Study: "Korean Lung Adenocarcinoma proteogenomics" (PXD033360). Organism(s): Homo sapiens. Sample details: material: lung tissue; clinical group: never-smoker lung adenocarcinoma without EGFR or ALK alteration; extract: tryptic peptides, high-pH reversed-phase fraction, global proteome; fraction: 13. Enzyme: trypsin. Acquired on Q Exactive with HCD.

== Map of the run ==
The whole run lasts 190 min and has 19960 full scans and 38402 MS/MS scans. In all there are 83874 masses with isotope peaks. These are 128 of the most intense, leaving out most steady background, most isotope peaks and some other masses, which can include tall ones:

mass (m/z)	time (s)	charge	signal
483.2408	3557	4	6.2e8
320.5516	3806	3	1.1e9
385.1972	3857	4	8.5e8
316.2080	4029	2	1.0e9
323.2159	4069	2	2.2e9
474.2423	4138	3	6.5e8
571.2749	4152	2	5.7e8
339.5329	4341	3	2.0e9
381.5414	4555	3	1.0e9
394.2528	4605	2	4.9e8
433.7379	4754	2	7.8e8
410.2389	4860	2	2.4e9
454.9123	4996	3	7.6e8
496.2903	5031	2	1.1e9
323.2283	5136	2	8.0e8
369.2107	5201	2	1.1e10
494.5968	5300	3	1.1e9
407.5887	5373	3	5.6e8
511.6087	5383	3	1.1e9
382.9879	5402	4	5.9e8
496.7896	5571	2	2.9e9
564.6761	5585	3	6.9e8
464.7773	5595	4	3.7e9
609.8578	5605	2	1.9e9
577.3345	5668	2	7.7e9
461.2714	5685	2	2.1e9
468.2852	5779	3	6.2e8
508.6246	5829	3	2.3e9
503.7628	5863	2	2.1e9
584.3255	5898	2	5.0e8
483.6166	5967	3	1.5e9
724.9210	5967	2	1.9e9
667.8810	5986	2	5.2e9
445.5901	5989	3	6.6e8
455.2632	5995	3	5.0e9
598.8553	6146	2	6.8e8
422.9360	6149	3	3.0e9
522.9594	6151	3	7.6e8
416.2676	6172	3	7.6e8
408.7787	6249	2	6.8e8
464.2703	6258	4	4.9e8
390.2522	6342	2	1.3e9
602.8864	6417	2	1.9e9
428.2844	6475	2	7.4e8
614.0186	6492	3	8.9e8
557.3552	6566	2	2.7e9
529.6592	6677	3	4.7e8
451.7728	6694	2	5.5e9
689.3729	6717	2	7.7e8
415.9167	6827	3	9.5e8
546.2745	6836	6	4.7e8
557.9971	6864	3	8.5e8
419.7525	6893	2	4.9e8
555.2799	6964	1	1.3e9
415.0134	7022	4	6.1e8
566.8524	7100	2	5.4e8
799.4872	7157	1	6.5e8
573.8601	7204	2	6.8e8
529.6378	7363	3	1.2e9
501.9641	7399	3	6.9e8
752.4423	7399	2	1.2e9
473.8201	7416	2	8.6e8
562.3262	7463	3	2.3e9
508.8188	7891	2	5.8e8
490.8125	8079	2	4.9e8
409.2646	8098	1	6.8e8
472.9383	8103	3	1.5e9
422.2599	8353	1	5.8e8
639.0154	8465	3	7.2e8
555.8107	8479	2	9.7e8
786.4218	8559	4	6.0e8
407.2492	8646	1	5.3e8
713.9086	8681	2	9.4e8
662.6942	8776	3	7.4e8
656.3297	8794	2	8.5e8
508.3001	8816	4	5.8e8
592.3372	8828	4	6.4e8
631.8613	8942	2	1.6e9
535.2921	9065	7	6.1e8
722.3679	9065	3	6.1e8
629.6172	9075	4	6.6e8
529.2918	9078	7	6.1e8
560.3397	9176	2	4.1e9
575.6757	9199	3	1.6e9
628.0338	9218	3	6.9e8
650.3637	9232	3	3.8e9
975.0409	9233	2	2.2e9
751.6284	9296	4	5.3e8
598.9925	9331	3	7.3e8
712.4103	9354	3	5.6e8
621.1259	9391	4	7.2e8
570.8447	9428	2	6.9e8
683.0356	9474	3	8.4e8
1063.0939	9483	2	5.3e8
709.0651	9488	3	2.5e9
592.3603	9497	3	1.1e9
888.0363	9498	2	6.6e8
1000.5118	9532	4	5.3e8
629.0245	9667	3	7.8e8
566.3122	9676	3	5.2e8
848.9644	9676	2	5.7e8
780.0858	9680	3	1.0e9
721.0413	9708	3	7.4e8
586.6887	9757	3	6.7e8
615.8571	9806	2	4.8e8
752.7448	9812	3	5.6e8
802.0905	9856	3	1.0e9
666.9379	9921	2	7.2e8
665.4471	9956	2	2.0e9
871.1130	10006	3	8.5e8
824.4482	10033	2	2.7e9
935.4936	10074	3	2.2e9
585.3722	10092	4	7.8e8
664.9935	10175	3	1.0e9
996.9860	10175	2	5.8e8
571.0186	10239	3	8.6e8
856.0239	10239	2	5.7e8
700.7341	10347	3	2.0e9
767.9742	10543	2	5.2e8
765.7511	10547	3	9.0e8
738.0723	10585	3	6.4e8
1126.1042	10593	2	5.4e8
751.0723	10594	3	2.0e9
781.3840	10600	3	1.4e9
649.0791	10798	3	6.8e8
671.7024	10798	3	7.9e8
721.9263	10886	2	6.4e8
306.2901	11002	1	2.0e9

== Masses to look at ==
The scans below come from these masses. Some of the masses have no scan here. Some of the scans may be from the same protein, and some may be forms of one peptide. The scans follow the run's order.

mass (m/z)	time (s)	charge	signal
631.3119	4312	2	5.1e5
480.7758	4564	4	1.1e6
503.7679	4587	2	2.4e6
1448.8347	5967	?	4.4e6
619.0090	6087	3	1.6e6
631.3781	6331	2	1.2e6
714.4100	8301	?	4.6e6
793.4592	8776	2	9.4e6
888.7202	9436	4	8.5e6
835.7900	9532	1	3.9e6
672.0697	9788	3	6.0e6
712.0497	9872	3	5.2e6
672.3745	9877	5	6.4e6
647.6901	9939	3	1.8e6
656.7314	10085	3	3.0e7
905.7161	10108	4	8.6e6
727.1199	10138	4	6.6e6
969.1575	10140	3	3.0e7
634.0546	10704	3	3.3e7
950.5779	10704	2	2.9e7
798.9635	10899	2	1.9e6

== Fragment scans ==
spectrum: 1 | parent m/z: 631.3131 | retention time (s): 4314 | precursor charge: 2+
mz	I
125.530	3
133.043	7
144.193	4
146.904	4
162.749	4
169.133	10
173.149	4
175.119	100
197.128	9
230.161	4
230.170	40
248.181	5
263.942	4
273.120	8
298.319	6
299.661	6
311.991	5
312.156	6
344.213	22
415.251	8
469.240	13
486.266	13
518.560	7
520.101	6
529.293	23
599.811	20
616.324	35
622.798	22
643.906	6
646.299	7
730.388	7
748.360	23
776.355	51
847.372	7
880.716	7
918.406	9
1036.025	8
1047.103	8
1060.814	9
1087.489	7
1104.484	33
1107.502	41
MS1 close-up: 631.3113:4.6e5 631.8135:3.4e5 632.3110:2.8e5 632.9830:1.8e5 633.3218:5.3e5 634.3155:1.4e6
Assignment: [+229.1629]-NANSC[+57.0215]PVDR
Posterior probability: 99%
Protein: PHD and RING finger domain-containing protein 1 (PHRF1, Q9P1Y6)
Assignments:
m/z 175.119: y1
m/z 776.355: b5
m/z 230.170: whole tag
m/z 616.324: b4
m/z 748.360: a5
m/z 529.293: b3
m/z 344.213: b1
m/z 622.798: p-17(2+)
m/z 469.240: y4-17
m/z 486.266: y4
m/z 169.133: int PV-28
m/z 918.406: y8
m/z 197.128: int PV
m/z 273.120: y2-17
m/z 415.251: b2
m/z 847.372: y7
m/z 646.299: y5
m/z 133.043: C(cam) immonium
m/z 312.156: int PVD

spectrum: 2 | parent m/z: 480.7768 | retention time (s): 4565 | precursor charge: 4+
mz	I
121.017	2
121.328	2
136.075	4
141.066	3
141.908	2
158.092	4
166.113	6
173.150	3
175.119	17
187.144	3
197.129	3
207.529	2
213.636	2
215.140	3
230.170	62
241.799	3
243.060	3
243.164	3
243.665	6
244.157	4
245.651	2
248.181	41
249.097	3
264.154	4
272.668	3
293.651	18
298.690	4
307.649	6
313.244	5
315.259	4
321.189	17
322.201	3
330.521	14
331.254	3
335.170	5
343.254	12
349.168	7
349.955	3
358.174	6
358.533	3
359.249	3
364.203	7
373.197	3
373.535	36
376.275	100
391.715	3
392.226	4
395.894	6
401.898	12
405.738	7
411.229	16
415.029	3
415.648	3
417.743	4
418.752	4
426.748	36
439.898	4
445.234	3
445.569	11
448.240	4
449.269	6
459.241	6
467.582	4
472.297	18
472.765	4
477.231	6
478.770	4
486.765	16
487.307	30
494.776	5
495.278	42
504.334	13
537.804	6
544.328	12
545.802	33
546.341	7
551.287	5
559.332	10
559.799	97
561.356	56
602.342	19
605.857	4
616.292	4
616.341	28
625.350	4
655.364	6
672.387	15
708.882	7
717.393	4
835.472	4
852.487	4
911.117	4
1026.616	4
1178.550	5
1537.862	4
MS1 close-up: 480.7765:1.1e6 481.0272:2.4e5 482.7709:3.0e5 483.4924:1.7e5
Assignment: [+229.1629]-IESHRHELQGQK[+229.1629]
Posterior probability: 99%
Protein: Protein FAM114A2 (FAM114A2, Q9NRY5)
Assignments:
m/z 376.275: y1
m/z 559.799: b7(2+)
m/z 230.170: whole tag
m/z 561.356: y3
m/z 495.278: b6(2+)
m/z 373.535: b7(3+)
m/z 426.748: b5(2+)
m/z 487.307: y2-17
m/z 616.341: b8(2+)
m/z 472.297: b2
m/z 486.765: b6-17(2+)
m/z 411.229: b8(3+)
m/z 672.387: y4-17
m/z 330.521: b6(3+)
m/z 504.334: y2
m/z 343.254: b1
m/z 544.328: y3-17
m/z 559.332: b3
m/z 708.882: b10(2+)
m/z 551.287: b7-17(2+)
m/z 244.157: y2-17(2+)
m/z 315.259: a1
m/z 852.487: b5
m/z 417.743: b5-18(2+)
m/z 272.668: y3-17(2+)
m/z 359.249: y1-17

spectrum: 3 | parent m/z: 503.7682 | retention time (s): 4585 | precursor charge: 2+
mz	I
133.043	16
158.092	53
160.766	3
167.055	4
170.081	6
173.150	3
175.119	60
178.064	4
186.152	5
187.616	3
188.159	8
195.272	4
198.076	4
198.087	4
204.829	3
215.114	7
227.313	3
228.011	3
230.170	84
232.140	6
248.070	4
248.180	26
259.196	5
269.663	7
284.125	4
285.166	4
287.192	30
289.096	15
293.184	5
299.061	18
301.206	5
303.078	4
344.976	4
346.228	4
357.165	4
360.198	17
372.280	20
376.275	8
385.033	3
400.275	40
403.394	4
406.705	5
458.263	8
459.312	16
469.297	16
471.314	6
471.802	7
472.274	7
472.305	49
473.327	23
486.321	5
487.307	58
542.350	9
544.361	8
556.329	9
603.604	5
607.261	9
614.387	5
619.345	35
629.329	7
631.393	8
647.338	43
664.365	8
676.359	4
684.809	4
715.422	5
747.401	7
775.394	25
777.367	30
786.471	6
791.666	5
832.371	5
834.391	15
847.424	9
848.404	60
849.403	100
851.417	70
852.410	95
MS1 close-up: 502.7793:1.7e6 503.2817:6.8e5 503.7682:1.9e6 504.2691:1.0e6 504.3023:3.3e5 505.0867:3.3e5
Assignment: [+229.1629]-GLSC[+57.0215]QGR
Posterior probability: 80%
Other possibilities: something unlisted [20%]
Protein: PHD and RING finger domain-containing protein 1 (PHRF1, Q9P1Y6) (or a close relative), if the peptide is right
Assignments:
m/z 230.170: whole tag
m/z 175.119: y1
m/z 487.307: b3
m/z 158.092: y1-17
m/z 647.338: b4
m/z 400.275: b2
m/z 619.345: a4
m/z 287.192: b1
m/z 775.394: b5
m/z 372.280: a2
m/z 360.198: y3
m/z 469.297: b3-18
m/z 459.312: a3
m/z 133.043: C(cam) immonium
m/z 607.261: y5
m/z 215.114: y2-17
m/z 747.401: a5
m/z 629.329: b4-18
m/z 232.140: y2
m/z 259.196: a1

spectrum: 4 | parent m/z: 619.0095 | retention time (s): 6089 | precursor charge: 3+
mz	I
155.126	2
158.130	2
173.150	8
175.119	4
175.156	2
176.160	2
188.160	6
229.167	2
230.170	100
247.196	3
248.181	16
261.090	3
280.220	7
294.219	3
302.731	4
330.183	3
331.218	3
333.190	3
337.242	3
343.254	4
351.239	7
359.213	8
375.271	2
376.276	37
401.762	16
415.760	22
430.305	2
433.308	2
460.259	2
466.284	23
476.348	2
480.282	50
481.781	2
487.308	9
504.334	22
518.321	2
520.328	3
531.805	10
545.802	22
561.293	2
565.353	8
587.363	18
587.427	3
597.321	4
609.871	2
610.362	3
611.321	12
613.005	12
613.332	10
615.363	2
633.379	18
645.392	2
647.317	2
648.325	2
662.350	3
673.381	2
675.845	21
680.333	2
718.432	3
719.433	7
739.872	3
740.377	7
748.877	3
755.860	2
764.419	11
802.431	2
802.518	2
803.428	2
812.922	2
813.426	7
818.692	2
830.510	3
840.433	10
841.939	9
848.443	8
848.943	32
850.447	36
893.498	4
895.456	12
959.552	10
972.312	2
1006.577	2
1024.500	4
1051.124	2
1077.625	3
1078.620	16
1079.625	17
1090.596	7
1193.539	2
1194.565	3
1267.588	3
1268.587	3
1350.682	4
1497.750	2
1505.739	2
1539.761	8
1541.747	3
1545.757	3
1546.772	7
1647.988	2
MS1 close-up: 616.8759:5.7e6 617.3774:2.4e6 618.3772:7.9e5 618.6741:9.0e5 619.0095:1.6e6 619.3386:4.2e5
Assignment: [+229.1629]-K[+229.1629]NEEMMEQK[+229.1629] as its M+1 isotope
Posterior probability: 99%
Protein: Guanylate-binding protein 2 (GBP2, P32456)
Assignments:
m/z 230.170: whole tag
m/z 480.282: b4(2+)
m/z 376.276: y1
m/z 415.760: b3(2+)
m/z 545.802: b5(2+)
m/z 504.334: y2
m/z 675.845: b7(2+)
m/z 633.379: y3
m/z 613.005: p-17(3+)
m/z 895.456: y5
m/z 611.321: b6(2+)
m/z 764.419: y4
m/z 959.552: b4
m/z 487.308: y2-17
m/z 740.377: b8(2+) 13C
m/z 1090.596: b5
m/z 351.239: b2(2+)
m/z 1024.500: y6
m/z 1350.682: b7
m/z 294.219: b1(2+)
m/z 1268.587: y8 13C
m/z 587.427: b1
m/z 830.510: b3
m/z 1267.588: y8
m/z 739.872: b8(2+)
m/z 802.518: a3
m/z 615.363: y3-18

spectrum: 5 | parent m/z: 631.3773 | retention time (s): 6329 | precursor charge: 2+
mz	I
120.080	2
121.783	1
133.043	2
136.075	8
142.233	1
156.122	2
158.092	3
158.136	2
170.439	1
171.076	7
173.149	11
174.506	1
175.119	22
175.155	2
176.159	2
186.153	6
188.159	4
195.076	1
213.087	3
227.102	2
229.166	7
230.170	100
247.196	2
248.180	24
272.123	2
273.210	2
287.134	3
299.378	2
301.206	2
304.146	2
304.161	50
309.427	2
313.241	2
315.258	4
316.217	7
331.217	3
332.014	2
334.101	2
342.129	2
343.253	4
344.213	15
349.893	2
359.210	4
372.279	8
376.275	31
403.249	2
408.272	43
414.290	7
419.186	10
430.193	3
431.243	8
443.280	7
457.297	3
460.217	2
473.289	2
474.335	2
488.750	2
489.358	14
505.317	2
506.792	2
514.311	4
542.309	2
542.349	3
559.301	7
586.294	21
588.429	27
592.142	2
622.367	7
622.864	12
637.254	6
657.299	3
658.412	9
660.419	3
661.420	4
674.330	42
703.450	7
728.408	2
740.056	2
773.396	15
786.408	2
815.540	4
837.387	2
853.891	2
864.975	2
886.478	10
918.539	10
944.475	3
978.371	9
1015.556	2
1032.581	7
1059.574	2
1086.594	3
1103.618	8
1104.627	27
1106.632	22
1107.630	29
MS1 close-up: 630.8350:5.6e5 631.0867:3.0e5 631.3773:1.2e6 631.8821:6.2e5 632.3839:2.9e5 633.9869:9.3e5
Assignment: [+229.1629]-NSQDVLK[+229.1629]
Posterior probability: 99%
Protein: LIM and calponin homology domains-containing protein 1 (LIMCH1, Q9UPQ0)
Assignments:
m/z 230.170: whole tag
m/z 674.330: b4
m/z 376.275: y1
m/z 588.429: y3
m/z 773.396: b5
m/z 344.213: b1
m/z 489.358: y2
m/z 622.864: p-17(2+)
m/z 886.478: b6
m/z 918.539: y6
m/z 431.243: b2
m/z 622.367: p-18(2+)
m/z 703.450: y4
m/z 559.301: b3
m/z 316.217: a1
m/z 657.299: b4-17
m/z 430.193: int SQDV
m/z 403.249: a2

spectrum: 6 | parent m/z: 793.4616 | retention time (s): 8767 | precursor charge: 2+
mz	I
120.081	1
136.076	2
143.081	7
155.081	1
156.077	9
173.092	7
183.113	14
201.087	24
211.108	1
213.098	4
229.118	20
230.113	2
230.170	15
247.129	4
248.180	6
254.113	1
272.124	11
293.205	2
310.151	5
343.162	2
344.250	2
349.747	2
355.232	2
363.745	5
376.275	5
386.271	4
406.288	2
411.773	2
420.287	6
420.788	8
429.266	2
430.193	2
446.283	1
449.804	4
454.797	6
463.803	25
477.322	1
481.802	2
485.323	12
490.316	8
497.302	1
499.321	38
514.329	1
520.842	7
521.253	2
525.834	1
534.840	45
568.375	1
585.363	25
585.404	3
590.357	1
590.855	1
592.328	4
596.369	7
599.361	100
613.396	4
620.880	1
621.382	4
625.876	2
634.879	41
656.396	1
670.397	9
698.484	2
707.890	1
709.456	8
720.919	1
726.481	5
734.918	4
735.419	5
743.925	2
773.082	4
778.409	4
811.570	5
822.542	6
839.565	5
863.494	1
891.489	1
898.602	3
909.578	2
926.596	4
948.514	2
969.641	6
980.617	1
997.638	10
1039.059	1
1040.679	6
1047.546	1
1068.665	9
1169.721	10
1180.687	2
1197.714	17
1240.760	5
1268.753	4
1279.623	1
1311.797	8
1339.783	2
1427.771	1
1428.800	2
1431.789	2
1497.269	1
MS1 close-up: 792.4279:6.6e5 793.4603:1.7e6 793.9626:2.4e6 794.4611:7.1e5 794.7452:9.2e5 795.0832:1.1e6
Assignment: [+229.1629]-RQVLLSAAEAAEV
Posterior probability: 99%
Protein: T-complex protein 1 subunit beta (CCT2, P78371)
Assignments:
m/z 599.361: b9(2+)
m/z 534.840: b8(2+)
m/z 634.879: b10(2+)
m/z 499.321: b7(2+)
m/z 463.803: b6(2+)
m/z 201.087: int AE
m/z 229.118: y2-18
m/z 1197.714: b9
m/z 230.170: whole tag
m/z 272.124: int AAE
m/z 997.638: b7
m/z 1169.721: a9
m/z 670.397: b11(2+)
m/z 1068.665: b8
m/z 1311.797: a11
m/z 709.456: b4-17
m/z 490.316: b7-18(2+)
m/z 173.092: int AE-28
m/z 143.081: int AA
m/z 596.369: b3-17
m/z 1040.679: a8
m/z 454.797: b6-18(2+)
m/z 822.542: b5-17
m/z 969.641: a7
m/z 1240.760: a10
m/z 726.481: b4
m/z 735.419: b12(2+) 13C
m/z 839.565: b5
m/z 811.570: a5
m/z 1268.753: b10
m/z 926.596: b6
m/z 613.396: b3
m/z 247.129: y2
m/z 386.271: b1
m/z 734.918: b12(2+)
m/z 898.602: a6
m/z 585.404: a3
m/z 909.578: b6-17
m/z 1339.783: b11
m/z 698.484: a4
m/z 625.876: b10-18(2+)
m/z 343.162: int AAEA
m/z 1180.687: b9-17
m/z 230.113: int SAA
m/z 514.329: b2
m/z 590.855: b9-18(2+) 13C
m/z 254.113: int AAE-18
m/z 590.357: b9-18(2+)
m/z 497.302: b2-17
m/z 525.834: b8-18(2+)

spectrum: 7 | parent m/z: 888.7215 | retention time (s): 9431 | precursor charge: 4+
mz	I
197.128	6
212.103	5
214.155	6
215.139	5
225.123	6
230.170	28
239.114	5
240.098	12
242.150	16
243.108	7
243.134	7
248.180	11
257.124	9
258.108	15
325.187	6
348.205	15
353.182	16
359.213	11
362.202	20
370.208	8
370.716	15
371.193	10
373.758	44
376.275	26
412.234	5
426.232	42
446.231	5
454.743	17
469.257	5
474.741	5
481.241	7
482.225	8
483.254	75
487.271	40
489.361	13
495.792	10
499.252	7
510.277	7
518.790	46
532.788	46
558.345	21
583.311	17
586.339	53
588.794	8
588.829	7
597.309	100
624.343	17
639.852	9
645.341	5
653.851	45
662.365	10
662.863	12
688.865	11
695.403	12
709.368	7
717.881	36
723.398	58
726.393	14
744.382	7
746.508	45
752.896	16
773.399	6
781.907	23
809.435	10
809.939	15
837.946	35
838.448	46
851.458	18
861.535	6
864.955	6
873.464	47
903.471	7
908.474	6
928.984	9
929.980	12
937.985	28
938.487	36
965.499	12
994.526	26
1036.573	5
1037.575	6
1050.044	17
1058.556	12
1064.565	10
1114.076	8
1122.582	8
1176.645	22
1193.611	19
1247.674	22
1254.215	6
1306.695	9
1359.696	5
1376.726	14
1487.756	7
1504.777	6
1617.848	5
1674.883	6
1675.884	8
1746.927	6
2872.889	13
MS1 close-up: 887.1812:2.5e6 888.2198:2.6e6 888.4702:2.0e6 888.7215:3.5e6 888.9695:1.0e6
Assignment: [+229.1629]-EQVHQGGVELQQLEAGLQEAGEEDTRLK[+229.1629] as its M+2 isotope
Posterior probability: 99%
Protein: Kinetochore protein Spc24 (SPC24, Q8NBT2)
Assignments:
m/z 597.309: b9(2+)
m/z 483.254: b7(2+)
m/z 723.398: b4
m/z 586.339: b3
m/z 873.464: y14(2+)
m/z 838.448: b13(2+)
m/z 532.788: b8(2+)
m/z 653.851: b10(2+)
m/z 746.508: y4
m/z 373.758: y4(2+)
m/z 426.232: b5(2+)
m/z 487.271: b2
m/z 938.487: b15(2+)
m/z 717.881: b11(2+)
m/z 837.946: y13(2+)
m/z 230.170: whole tag
m/z 937.985: y15(2+)
m/z 376.275: y1
m/z 994.526: y16(2+)
m/z 781.907: b12(2+)
m/z 1247.674: y9
m/z 1176.645: y8
m/z 558.345: a3
m/z 362.202: b4(2+)
m/z 1193.611: b9
m/z 851.458: b5
m/z 1050.044: y17-17(2+)
m/z 624.343: y9(2+)
m/z 454.743: b6(2+)
m/z 242.150: int LQ
m/z 752.896: y11(2+)
m/z 353.182: int ELQ-18
m/z 258.108: int QE
m/z 809.939: y12(2+) 13C
m/z 1376.726: y10
m/z 489.361: y2
m/z 965.499: b7
m/z 695.403: a4
m/z 1058.556: y17(2+)
m/z 240.098: int QE-18
m/z 929.980: b15-17(2+)
m/z 688.865: y10(2+)
m/z 359.213: b1
m/z 495.792: y6(2+)
m/z 1064.565: b8
m/z 809.435: y12(2+)
m/z 371.193: int ELQ
m/z 257.124: int QQ
m/z 928.984: y15-18(2+)
m/z 1306.695: b10
m/z 370.208: int LQQ
m/z 588.794: b9-17(2+)
m/z 1675.884: b13
m/z 1122.582: y18(2+)
m/z 1114.076: y18-17(2+)
m/z 243.134: int EL
m/z 744.382: y11-17(2+)
m/z 243.108: int QGG
m/z 709.368: b11-17(2+)
m/z 499.252: int ELQQ
m/z 1487.756: y11-17
m/z 588.829: y8(2+)
m/z 861.535: y5
m/z 908.474: b6
m/z 225.123: int EL-18
m/z 1674.883: y13
m/z 773.399: b12-17(2+)
m/z 864.955: y14-17(2+)
m/z 1504.777: y11
m/z 214.155: int LQ-28
m/z 1037.575: a8 13C
m/z 446.231: b6-17(2+)
m/z 1617.848: y12
m/z 469.257: b2-18
m/z 474.741: b7-17(2+)
m/z 1359.696: y10-17
m/z 645.341: b10-17(2+)
m/z 215.139: int EL-28
m/z 1036.573: a8

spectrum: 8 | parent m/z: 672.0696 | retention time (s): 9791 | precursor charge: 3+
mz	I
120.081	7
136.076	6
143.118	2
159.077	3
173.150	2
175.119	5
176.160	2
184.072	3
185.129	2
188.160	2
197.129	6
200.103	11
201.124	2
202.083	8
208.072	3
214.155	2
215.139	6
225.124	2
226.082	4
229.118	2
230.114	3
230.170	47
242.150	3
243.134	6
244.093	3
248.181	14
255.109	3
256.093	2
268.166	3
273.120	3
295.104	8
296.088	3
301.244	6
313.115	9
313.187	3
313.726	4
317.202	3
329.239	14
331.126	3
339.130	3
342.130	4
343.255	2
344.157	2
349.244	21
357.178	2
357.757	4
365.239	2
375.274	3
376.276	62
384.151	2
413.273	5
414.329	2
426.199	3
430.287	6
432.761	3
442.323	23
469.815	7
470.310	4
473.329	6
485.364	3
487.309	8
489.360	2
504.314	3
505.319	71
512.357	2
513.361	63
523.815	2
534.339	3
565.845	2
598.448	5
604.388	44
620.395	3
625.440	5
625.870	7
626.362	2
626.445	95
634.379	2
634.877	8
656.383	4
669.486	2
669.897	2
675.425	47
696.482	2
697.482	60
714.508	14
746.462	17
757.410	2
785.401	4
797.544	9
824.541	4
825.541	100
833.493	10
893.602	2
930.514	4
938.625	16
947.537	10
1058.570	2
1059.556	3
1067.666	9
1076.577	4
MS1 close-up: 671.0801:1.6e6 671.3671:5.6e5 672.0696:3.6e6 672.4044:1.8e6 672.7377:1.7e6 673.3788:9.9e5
Assignment: [+229.1629]-VLALAQIENSAAVEK[+229.1629]
Posterior probability: 99%
Protein: Guanylate-binding protein 2 (GBP2, P32456)
Assignments:
m/z 825.541: b6
m/z 626.445: b4
m/z 505.319: y2
m/z 513.361: b3
m/z 376.276: y1
m/z 697.482: b5
m/z 675.425: y4
m/z 230.170: whole tag
m/z 604.388: y3
m/z 442.323: b2
m/z 746.462: y5
m/z 938.625: b7
m/z 329.239: b1
m/z 200.103: int AQ
m/z 947.537: y7
m/z 833.493: y6
m/z 1067.666: b8
m/z 313.115: int ENS-18
m/z 797.544: a6
m/z 202.083: int NS
m/z 487.309: y2-18
m/z 301.244: a1
m/z 215.139: int IE-28
m/z 243.134: int IE
m/z 598.448: a4
m/z 1076.577: y8
m/z 226.082: int EN-18
m/z 930.514: y7-17
m/z 273.120: int NSA
m/z 244.093: int EN
m/z 242.150: int QI
m/z 485.364: a3
m/z 313.187: int LAQ
m/z 159.077: int SA
m/z 184.072: int NS-18
m/z 255.109: int NSA-18
m/z 331.126: int ENS
m/z 230.114: int SAA
m/z 1059.556: y8-17
m/z 1058.570: y8-18
m/z 201.124: int VE-28
m/z 357.178: int IEN
m/z 414.329: a2
m/z 669.486: a5
m/z 214.155: int QI-28
m/z 344.157: int NSAA
m/z 225.124: int IE-18
m/z 185.129: int LA
m/z 229.118: int VE

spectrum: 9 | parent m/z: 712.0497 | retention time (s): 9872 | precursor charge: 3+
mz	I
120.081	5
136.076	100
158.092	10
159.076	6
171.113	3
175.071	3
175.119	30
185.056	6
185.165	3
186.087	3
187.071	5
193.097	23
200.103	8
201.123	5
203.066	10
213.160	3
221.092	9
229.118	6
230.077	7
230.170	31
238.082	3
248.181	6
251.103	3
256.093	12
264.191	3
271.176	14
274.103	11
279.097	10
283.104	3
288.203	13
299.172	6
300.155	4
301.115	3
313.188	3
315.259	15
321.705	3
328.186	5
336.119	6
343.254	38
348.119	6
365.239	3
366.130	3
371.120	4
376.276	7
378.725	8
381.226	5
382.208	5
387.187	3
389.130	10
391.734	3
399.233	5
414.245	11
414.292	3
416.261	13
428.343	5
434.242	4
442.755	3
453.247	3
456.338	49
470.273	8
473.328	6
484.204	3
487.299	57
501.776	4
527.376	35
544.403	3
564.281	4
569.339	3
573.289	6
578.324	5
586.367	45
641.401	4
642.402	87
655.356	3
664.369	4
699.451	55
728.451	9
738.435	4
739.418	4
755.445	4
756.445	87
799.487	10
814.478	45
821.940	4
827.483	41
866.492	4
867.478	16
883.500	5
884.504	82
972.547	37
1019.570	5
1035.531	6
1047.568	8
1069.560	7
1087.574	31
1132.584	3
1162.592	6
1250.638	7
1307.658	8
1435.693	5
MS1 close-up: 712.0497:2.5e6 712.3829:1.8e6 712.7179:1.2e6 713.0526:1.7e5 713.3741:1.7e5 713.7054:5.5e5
Assignment: [+229.1629]-IIADNAGYDSADLVAQLR
Posterior probability: 99%
Protein: T-complex protein 1 subunit beta (CCT2, P78371)
Assignments:
m/z 136.076: Y immonium
m/z 756.445: b5
m/z 642.402: b4
m/z 884.504: b7
m/z 487.299: y4
m/z 699.451: y6
m/z 456.338: b2
m/z 586.367: y5
m/z 814.478: y7
m/z 827.483: b6
m/z 343.254: b1
m/z 972.547: y9
m/z 527.376: b3
m/z 1087.574: y10
m/z 230.170: whole tag
m/z 175.119: y1
m/z 193.097: int GY-28
m/z 867.478: b7-17
m/z 315.259: a1
m/z 271.176: y2-17
m/z 288.203: y2
m/z 416.261: y3
m/z 256.093: int DSA-18
m/z 274.103: int DSA
m/z 799.487: a6
m/z 203.066: int DS
m/z 158.092: y1-17
m/z 389.130: int DSAD
m/z 279.097: int YD
m/z 221.092: int GY
m/z 728.451: a5
m/z 200.103: int AQ
m/z 1307.658: y12
m/z 470.273: y4-17
m/z 1047.568: b8
m/z 230.077: int DN
m/z 1069.560: y10-18
m/z 1250.638: y11
m/z 348.119: int YDS-18
m/z 229.118: int DL
m/z 336.119: int GYD
m/z 185.056: int DS-18
m/z 299.172: int VAQ
m/z 1162.592: b9
m/z 159.076: int SA
m/z 399.233: y3-17
m/z 328.186: int DLV
m/z 201.123: int DL-28
m/z 1019.570: a8
m/z 1435.693: b12
m/z 187.071: int AD
m/z 428.343: a2
m/z 739.418: b5-17
m/z 738.435: b5-18
m/z 300.155: int IAD
m/z 866.492: b7-18
m/z 175.071: int DS-28
m/z 301.115: int ADN
m/z 387.187: int SADL
m/z 313.188: int AQL
m/z 213.160: int LV
m/z 366.130: int YDS
m/z 185.165: int LV-28
m/z 251.103: int YD-28
m/z 186.087: int NA
m/z 569.339: y5-17
m/z 171.113: int VA

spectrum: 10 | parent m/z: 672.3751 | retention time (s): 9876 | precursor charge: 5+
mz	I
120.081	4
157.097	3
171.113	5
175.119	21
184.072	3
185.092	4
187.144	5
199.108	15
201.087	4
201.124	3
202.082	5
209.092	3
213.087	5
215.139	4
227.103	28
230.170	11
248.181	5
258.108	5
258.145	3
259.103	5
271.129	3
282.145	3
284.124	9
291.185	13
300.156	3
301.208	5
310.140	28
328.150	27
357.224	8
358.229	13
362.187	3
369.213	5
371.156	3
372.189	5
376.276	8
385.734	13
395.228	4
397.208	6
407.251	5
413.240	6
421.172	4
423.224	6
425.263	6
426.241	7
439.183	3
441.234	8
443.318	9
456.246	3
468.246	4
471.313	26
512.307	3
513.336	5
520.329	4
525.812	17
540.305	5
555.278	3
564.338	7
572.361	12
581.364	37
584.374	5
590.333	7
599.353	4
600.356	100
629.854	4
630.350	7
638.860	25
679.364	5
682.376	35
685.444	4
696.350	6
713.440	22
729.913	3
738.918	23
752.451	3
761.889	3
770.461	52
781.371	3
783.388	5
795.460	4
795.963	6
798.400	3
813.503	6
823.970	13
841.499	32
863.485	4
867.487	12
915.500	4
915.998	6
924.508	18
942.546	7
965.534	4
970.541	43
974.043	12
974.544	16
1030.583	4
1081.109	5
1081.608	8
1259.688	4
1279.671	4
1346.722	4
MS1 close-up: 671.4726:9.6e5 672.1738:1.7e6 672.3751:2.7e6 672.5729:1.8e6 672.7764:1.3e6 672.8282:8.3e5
Assignment: [+229.1629]-AGLELGAEPETIVNSGLISPEGLAIDHIRR as its M+1 isotope
Posterior probability: 99%
Protein: Nidogen-2 (NID2, Q14112)
Assignments:
m/z 600.356: b4
m/z 770.461: b6
m/z 970.541: b8
m/z 581.364: y4
m/z 682.376: y12(2+)
m/z 841.499: b7
m/z 310.140: int PET-18
m/z 227.103: int EP
m/z 328.150: int PET
m/z 471.313: b3
m/z 638.860: y11(2+)
m/z 738.918: y13(2+)
m/z 713.440: b5
m/z 175.119: y1
m/z 924.508: y17(2+)
m/z 525.812: y9(2+)
m/z 974.544: y18(2+) 13C
m/z 199.108: int EP-28
m/z 823.970: y15(2+)
m/z 358.229: b2
m/z 291.185: y4(2+)
m/z 572.361: a4
m/z 974.043: y18(2+)
m/z 867.487: y16(2+)
m/z 230.170: whole tag
m/z 443.318: a3
m/z 284.124: int PEG
m/z 441.234: int PETI
m/z 1081.608: y20(2+) 13C
m/z 426.241: y11(3+)
m/z 630.350: y11-17(2+)
m/z 564.338: y4-17
m/z 942.546: a8
m/z 590.333: y10(2+)
m/z 813.503: a7
m/z 413.240: int GLEL
m/z 915.998: y17-17(2+)
m/z 795.963: y14(2+) 13C
m/z 397.208: int PEGL
m/z 187.144: int TI-28
m/z 202.082: int NS
m/z 259.103: int NSG
m/z 1081.109: y20(2+)
m/z 540.305: int PETIV
m/z 258.108: int GAE
m/z 301.208: b1
m/z 407.251: int HIR
m/z 171.113: int GL
m/z 372.189: int NSGL
m/z 679.364: y5-17
m/z 201.087: int AE
m/z 795.460: y14(2+)
m/z 685.444: a5
m/z 1346.722: y12-17
m/z 915.500: y17-18(2+)
m/z 629.854: y11-18(2+)
m/z 1279.671: b11-18
m/z 185.092: int SP
m/z 1259.688: y11-17
m/z 215.139: int TI
m/z 468.246: int PEGLA
m/z 863.485: y7-17
m/z 965.534: y18-17(2+)
m/z 1030.583: y19(2+)
m/z 184.072: int NS-18
m/z 157.097: int SP-28
m/z 300.156: int GLE
m/z 752.451: b6-18
m/z 209.092: int EP-18
m/z 371.156: int SPEG
m/z 282.145: int GLE-18
m/z 729.913: y13-18(2+)
m/z 258.145: int SGL
m/z 201.124: int IS

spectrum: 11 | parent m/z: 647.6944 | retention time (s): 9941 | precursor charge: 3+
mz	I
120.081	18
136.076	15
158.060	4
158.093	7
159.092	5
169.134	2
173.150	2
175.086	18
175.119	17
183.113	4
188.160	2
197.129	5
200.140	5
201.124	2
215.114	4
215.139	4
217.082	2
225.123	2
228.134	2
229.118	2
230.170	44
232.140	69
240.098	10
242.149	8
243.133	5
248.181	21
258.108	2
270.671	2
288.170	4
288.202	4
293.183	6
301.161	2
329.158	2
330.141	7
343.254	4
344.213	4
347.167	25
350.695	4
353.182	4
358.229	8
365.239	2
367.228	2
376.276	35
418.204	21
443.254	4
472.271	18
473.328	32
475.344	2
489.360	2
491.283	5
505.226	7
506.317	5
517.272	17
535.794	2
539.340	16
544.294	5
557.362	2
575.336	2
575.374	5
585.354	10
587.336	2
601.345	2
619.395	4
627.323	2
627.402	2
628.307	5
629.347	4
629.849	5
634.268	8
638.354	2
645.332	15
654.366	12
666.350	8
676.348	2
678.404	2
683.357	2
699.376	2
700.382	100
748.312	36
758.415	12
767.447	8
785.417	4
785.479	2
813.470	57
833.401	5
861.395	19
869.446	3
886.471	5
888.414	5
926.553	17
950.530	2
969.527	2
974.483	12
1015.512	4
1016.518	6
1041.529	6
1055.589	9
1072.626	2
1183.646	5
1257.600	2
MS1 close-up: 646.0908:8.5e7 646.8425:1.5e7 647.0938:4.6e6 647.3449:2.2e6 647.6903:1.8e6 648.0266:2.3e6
Assignment: [+229.1629]-QNLDLLEQLQVAN[+0.9840]GR
Posterior probability: 99%
Protein: TBC1 domain family member 1 (TBC1D1, Q86TI0)
Assignments:
m/z 700.382: b4
m/z 232.140: y2
m/z 813.470: b5
m/z 230.170: whole tag
m/z 347.167: y3
m/z 418.204: y4
m/z 472.271: b2
m/z 175.119: y1
m/z 926.553: b6
m/z 517.272: y5
m/z 645.332: y6
m/z 758.415: y7
m/z 240.098: int EQ-18
m/z 585.354: b3
m/z 1055.589: b7
m/z 358.229: b1
m/z 242.149: int QL
m/z 158.093: y1-17
m/z 330.141: y3-17
m/z 886.471: y8
m/z 1183.646: b8
m/z 243.133: int LE
m/z 628.307: y6-17
m/z 200.140: int NL-28
m/z 215.139: int LE-28
m/z 1015.512: y9
m/z 215.114: y2-17
m/z 869.446: y8-17
m/z 229.118: int LD
m/z 329.158: y3-18
m/z 201.124: int LD-28
m/z 258.108: int EQ
m/z 557.362: a3
m/z 228.134: int NL
m/z 225.123: int LE-18
m/z 683.357: b4-17

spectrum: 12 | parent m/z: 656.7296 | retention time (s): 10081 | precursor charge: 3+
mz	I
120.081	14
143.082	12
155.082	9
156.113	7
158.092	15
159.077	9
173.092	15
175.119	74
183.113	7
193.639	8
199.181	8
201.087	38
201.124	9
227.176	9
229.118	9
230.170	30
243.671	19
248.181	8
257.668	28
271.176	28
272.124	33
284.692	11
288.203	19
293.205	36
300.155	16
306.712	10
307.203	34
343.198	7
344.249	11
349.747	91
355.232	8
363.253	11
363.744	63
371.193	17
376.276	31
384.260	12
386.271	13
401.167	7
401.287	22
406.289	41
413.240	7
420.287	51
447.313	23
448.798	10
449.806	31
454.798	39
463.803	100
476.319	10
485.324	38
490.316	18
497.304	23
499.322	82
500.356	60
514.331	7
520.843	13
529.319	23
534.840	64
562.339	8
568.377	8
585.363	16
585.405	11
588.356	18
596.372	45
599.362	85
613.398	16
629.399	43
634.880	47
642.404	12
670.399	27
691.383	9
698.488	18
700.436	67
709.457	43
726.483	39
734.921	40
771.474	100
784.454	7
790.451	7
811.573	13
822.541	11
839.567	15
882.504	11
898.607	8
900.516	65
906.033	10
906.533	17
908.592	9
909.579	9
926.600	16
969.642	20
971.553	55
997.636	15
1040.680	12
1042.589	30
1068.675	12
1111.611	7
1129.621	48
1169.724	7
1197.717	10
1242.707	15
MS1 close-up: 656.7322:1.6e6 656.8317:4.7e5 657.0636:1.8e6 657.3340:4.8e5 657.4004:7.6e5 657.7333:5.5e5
Relative to scan 6, the neutral mass is about 382.26 Da heavier. The peaks in common include that scan's b7(2+), b8, b8(2+), b9, b9(2+), b10(2+), b11(2+) and b12(2+). Shifted by that mass: scan 6's y2 to 629.399 (y5 here).
Assignment: [+229.1629]-RQVLLSAAEAAEVILR
Posterior probability: 99%
Protein: T-complex protein 1 subunit beta (CCT2, P78371)
Assignments:
m/z 463.803: b6(2+)
m/z 771.474: y7
m/z 599.362: b9(2+)
m/z 499.322: b7(2+)
m/z 175.119: y1
m/z 700.436: y6
m/z 900.516: y8
m/z 534.840: b8(2+)
m/z 363.744: b4(2+)
m/z 500.356: y4
m/z 971.553: y9
m/z 420.287: b5(2+)
m/z 1129.621: y11
m/z 634.880: b10(2+)
m/z 596.372: b3-17
m/z 629.399: y5
m/z 709.457: b4-17
m/z 734.921: b12(2+)
m/z 454.798: b6-18(2+)
m/z 726.483: b4
m/z 201.087: int AE
m/z 307.203: b3(2+)
m/z 272.124: int AAE
m/z 1042.589: y10
m/z 230.170: whole tag
m/z 257.668: b2(2+)
m/z 271.176: y2-17
m/z 670.399: b11(2+)
m/z 497.304: b2-17
m/z 401.287: y3
m/z 969.642: a7
m/z 288.203: y2
m/z 698.488: a4
m/z 490.316: b7-18(2+)
m/z 371.193: int AAEV
m/z 926.600: b6
m/z 613.398: b3
m/z 300.155: int AEV
m/z 1242.707: y12
m/z 839.567: b5
m/z 997.636: b7
m/z 173.092: int AE-28
m/z 158.092: y1-17
m/z 386.271: b1
m/z 811.573: a5
m/z 1068.675: b8
m/z 384.260: y3-17
m/z 143.082: int AA
m/z 1040.680: a8
m/z 882.504: y8-18
m/z 822.541: b5-17
m/z 585.405: a3
m/z 1197.717: b9
m/z 159.077: int SA
m/z 908.592: b6-18
m/z 229.118: int EV
m/z 227.176: int LL
m/z 909.579: b6-17
m/z 201.124: int LS
m/z 193.639: b1(2+)
m/z 199.181: int LL-28
m/z 898.607: a6
m/z 355.232: b4-17(2+)
m/z 1169.724: a9
m/z 343.198: int LSAA
m/z 1111.611: y11-18
m/z 401.167: int EAAE
m/z 784.454: b13(2+)
m/z 514.331: b2
m/z 183.113: int LS-18
m/z 413.240: int AEVI

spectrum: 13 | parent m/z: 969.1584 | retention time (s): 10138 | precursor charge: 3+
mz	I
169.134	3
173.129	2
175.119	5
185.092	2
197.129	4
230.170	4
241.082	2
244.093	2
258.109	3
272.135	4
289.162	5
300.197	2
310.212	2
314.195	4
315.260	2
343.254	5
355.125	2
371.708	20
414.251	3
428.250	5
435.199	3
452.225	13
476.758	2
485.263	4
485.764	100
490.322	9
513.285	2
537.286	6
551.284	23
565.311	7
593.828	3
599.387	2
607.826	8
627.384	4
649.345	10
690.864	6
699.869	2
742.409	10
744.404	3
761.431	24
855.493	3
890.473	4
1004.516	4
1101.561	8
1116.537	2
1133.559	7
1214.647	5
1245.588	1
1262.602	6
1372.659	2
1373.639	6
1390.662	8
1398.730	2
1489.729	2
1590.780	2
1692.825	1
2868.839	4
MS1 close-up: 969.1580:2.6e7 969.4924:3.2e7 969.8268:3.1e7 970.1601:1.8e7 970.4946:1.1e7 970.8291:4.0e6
Assignment: [+229.1629]-IFHDLDMLTTVQEENEPVIYNR
Posterior probability: 99%
Protein: Serine beta-lactamase-like protein LACTB, mitochondrial (LACTB, P83111)
Assignments:
m/z 485.764: b6(2+)
m/z 761.431: y6
m/z 551.284: b7(2+)
m/z 371.708: b4(2+)
m/z 452.225: y3
m/z 742.409: b4
m/z 649.345: b9-18(2+)
m/z 490.322: b2
m/z 1101.561: b7
m/z 1390.662: y11
m/z 607.826: b8(2+)
m/z 565.311: y4
m/z 1133.559: y9
m/z 1262.602: y10
m/z 1373.639: y11-17
m/z 175.119: y1
m/z 289.162: y2
m/z 428.250: b5(2+)
m/z 343.254: b1
m/z 1214.647: b8
m/z 1004.516: y8
m/z 197.129: int PV
m/z 627.384: b3
m/z 314.195: b3(2+)
m/z 230.170: whole tag
m/z 890.473: y7
m/z 272.135: y2-17
m/z 169.134: int PV-28
m/z 855.493: b5
m/z 435.199: y3-17
m/z 258.109: int QE
m/z 744.404: y6-17
m/z 476.758: b6-18(2+)
m/z 699.869: b10-18(2+)
m/z 1489.729: y12
m/z 315.260: a1
m/z 310.212: int PVI
m/z 599.387: a3
m/z 1372.659: y11-18
m/z 1590.780: y13
m/z 244.093: int EN
m/z 1116.537: y9-17
m/z 1398.730: b10-18

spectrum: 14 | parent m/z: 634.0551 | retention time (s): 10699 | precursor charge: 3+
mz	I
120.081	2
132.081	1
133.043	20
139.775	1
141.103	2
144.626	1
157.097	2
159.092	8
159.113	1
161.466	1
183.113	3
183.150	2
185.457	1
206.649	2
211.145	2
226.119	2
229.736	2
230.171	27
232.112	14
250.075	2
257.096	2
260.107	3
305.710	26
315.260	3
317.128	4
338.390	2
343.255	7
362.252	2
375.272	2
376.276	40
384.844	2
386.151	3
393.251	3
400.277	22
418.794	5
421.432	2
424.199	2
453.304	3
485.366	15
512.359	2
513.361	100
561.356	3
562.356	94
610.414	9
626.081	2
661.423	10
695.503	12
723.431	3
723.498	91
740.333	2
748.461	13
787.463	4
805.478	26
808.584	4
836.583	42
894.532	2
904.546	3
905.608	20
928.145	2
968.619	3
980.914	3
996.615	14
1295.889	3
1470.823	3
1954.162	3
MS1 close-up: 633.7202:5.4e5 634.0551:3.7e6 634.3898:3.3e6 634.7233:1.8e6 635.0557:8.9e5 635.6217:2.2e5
Assignment: [+229.1629]-IGLPILC[+57.0215]VGSVWK[+229.1629]
Posterior probability: 99%
Protein: N-acetyl-D-glucosamine kinase (NAGK, Q9UJ70)
Assignments:
m/z 513.361: b3
m/z 562.356: y2
m/z 723.498: b5
m/z 836.583: b6
m/z 376.276: y1
m/z 230.171: whole tag
m/z 805.478: y5
m/z 400.277: b2
m/z 133.043: C(cam) immonium
m/z 485.366: a3
m/z 232.112: int C[+57.0215]V-28
m/z 996.615: b7
m/z 748.461: y4
m/z 695.503: a5
m/z 661.423: y3
m/z 610.414: b4
m/z 159.092: W immonium
m/z 343.255: b1
m/z 317.128: int C[+57.0215]VG
m/z 787.463: y5-18
m/z 808.584: a6
m/z 904.546: y6
m/z 260.107: int C[+57.0215]V
m/z 315.260: a1
m/z 968.619: a7
m/z 183.150: int LP-28
m/z 211.145: int LP
m/z 157.097: int VG

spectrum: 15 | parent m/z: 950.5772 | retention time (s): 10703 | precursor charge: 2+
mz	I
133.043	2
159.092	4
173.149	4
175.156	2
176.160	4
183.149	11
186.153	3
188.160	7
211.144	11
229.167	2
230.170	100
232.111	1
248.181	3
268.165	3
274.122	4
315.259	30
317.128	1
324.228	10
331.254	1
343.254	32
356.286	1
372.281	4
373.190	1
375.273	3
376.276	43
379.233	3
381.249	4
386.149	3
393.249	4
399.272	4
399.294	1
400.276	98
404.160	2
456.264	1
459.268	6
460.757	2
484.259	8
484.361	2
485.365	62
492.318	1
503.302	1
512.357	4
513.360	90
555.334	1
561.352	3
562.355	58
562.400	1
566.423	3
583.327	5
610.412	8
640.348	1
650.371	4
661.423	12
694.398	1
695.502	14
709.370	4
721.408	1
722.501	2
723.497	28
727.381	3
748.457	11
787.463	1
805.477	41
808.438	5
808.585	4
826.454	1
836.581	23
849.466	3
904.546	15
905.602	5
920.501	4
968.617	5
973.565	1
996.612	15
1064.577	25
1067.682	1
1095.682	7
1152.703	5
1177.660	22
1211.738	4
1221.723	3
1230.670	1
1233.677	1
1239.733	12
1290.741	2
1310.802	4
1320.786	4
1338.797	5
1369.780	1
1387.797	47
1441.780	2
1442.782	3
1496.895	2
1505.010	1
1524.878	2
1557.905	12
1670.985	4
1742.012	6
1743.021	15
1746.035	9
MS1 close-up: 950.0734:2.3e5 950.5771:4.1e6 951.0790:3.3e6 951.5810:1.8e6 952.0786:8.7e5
Same neutral mass as scan 14, at another charge and at about the same time. Recurring here: scan 14's b6, b7, y1, y2, y3, y4, y5 and y6.
Assignment: [+229.1629]-IGLPILC[+57.0215]VGSVWK[+229.1629]
Posterior probability: 99%
Protein: N-acetyl-D-glucosamine kinase (NAGK, Q9UJ70)
Assignments:
m/z 230.170: whole tag
m/z 400.276: b2
m/z 513.360: b3
m/z 485.365: a3
m/z 562.355: y2
m/z 1387.797: y10
m/z 376.276: y1
m/z 805.477: y5
m/z 343.254: b1
m/z 315.259: a1
m/z 723.497: b5
m/z 1064.577: y7
m/z 836.581: b6
m/z 1177.660: y8
m/z 904.546: y6
m/z 996.612: b7
m/z 695.502: a5
m/z 1239.733: b10
m/z 661.423: y3
m/z 1557.905: y12
m/z 211.144: int LP
m/z 183.149: int LP-28
m/z 748.457: y4
m/z 324.228: int LPI
m/z 484.259: int PILC[+57.0215]
m/z 610.412: b4
m/z 1095.682: b8
m/z 1152.703: b9
m/z 583.327: int PILC[+57.0215]V
m/z 1338.797: b11
m/z 968.617: a7
m/z 1320.786: b11-18
m/z 159.092: W immonium
m/z 274.122: int LC[+57.0215]
m/z 808.585: a6
m/z 372.281: a2
m/z 1310.802: a11
m/z 1211.738: a10
m/z 381.249: int GLPI
m/z 1221.723: b10-18
m/z 268.165: int GLP
m/z 1496.895: a12
m/z 404.160: int C[+57.0215]VGS
m/z 1524.878: b12
m/z 133.043: C(cam) immonium
m/z 1290.741: y9
m/z 1067.682: a8
m/z 1369.780: y10-18
m/z 640.348: int PILC[+57.0215]VG
m/z 317.128: int C[+57.0215]VG
m/z 694.398: y10(2+)
m/z 373.190: int LC[+57.0215]V
m/z 787.463: y5-18

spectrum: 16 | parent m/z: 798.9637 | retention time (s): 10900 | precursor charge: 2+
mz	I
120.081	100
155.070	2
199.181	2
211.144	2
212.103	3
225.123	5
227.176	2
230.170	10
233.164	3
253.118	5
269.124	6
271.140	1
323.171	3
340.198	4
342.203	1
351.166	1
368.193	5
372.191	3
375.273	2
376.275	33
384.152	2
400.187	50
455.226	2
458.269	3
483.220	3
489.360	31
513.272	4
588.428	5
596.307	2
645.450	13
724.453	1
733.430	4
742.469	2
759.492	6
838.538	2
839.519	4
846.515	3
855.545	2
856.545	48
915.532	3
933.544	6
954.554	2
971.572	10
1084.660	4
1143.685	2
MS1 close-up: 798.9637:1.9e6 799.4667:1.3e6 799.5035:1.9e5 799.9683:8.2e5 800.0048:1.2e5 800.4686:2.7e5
Assignment: unassigned

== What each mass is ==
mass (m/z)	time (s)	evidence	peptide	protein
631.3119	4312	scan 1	[+229.1629]-NANSC[+57.0215]PVDR	PHRF1
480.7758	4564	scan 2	[+229.1629]-IESHRHELQGQK[+229.1629]	FAM114A2
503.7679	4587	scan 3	[+229.1629]-GLSC[+57.0215]QGR (uncertain)	PHRF1 (or a close relative), if the peptide is right
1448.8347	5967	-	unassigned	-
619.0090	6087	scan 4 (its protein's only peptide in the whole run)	[+229.1629]-K[+229.1629]NEEMMEQK[+229.1629] as its M+1 isotope	GBP2 (rests on one peptide)
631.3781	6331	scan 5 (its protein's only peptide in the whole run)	[+229.1629]-NSQDVLK[+229.1629]	LIMCH1 (rests on one peptide)
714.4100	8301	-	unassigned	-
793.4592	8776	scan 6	[+229.1629]-RQVLLSAAEAAEV	CCT2
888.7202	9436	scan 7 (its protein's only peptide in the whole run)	[+229.1629]-EQVHQGGVELQQLEAGLQEAGEEDTRLK[+229.1629] as its M+2 isotope	SPC24 (rests on one peptide)
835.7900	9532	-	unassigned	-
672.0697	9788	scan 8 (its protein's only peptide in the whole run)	[+229.1629]-VLALAQIENSAAVEK[+229.1629]	GBP2 (rests on one peptide)
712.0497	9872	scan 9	[+229.1629]-IIADNAGYDSADLVAQLR	CCT2
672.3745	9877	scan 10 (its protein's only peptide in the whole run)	[+229.1629]-AGLELGAEPETIVNSGLISPEGLAIDHIRR as its M+1 isotope	NID2 (rests on one peptide)
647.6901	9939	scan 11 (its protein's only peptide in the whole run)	[+229.1629]-QNLDLLEQLQVAN[+0.9840]GR	TBC1D1 (rests on one peptide)
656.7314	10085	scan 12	[+229.1629]-RQVLLSAAEAAEVILR	CCT2
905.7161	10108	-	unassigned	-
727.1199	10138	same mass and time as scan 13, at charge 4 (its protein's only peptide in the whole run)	[+229.1629]-IFHDLDMLTTVQEENEPVIYNR	LACTB (rests on one peptide)
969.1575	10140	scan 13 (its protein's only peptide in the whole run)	[+229.1629]-IFHDLDMLTTVQEENEPVIYNR	LACTB (rests on one peptide)
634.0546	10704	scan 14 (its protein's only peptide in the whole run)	[+229.1629]-IGLPILC[+57.0215]VGSVWK[+229.1629]	NAGK (rests on one peptide)
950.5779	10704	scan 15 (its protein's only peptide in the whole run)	[+229.1629]-IGLPILC[+57.0215]VGSVWK[+229.1629]	NAGK (rests on one peptide)
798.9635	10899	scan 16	unassigned	-

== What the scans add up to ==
- Scans 4 and 8: 2 peptides of Guanylate-binding protein 2 (GBP2, P32456). These scans cover residues 314-328 and 510-518 of its 591 residues.
- Scans 6, 9 and 12: 3 peptides of T-complex protein 1 subunit beta (CCT2, P78371). These scans cover residues 449-466 and 501-516 of its 535 residues.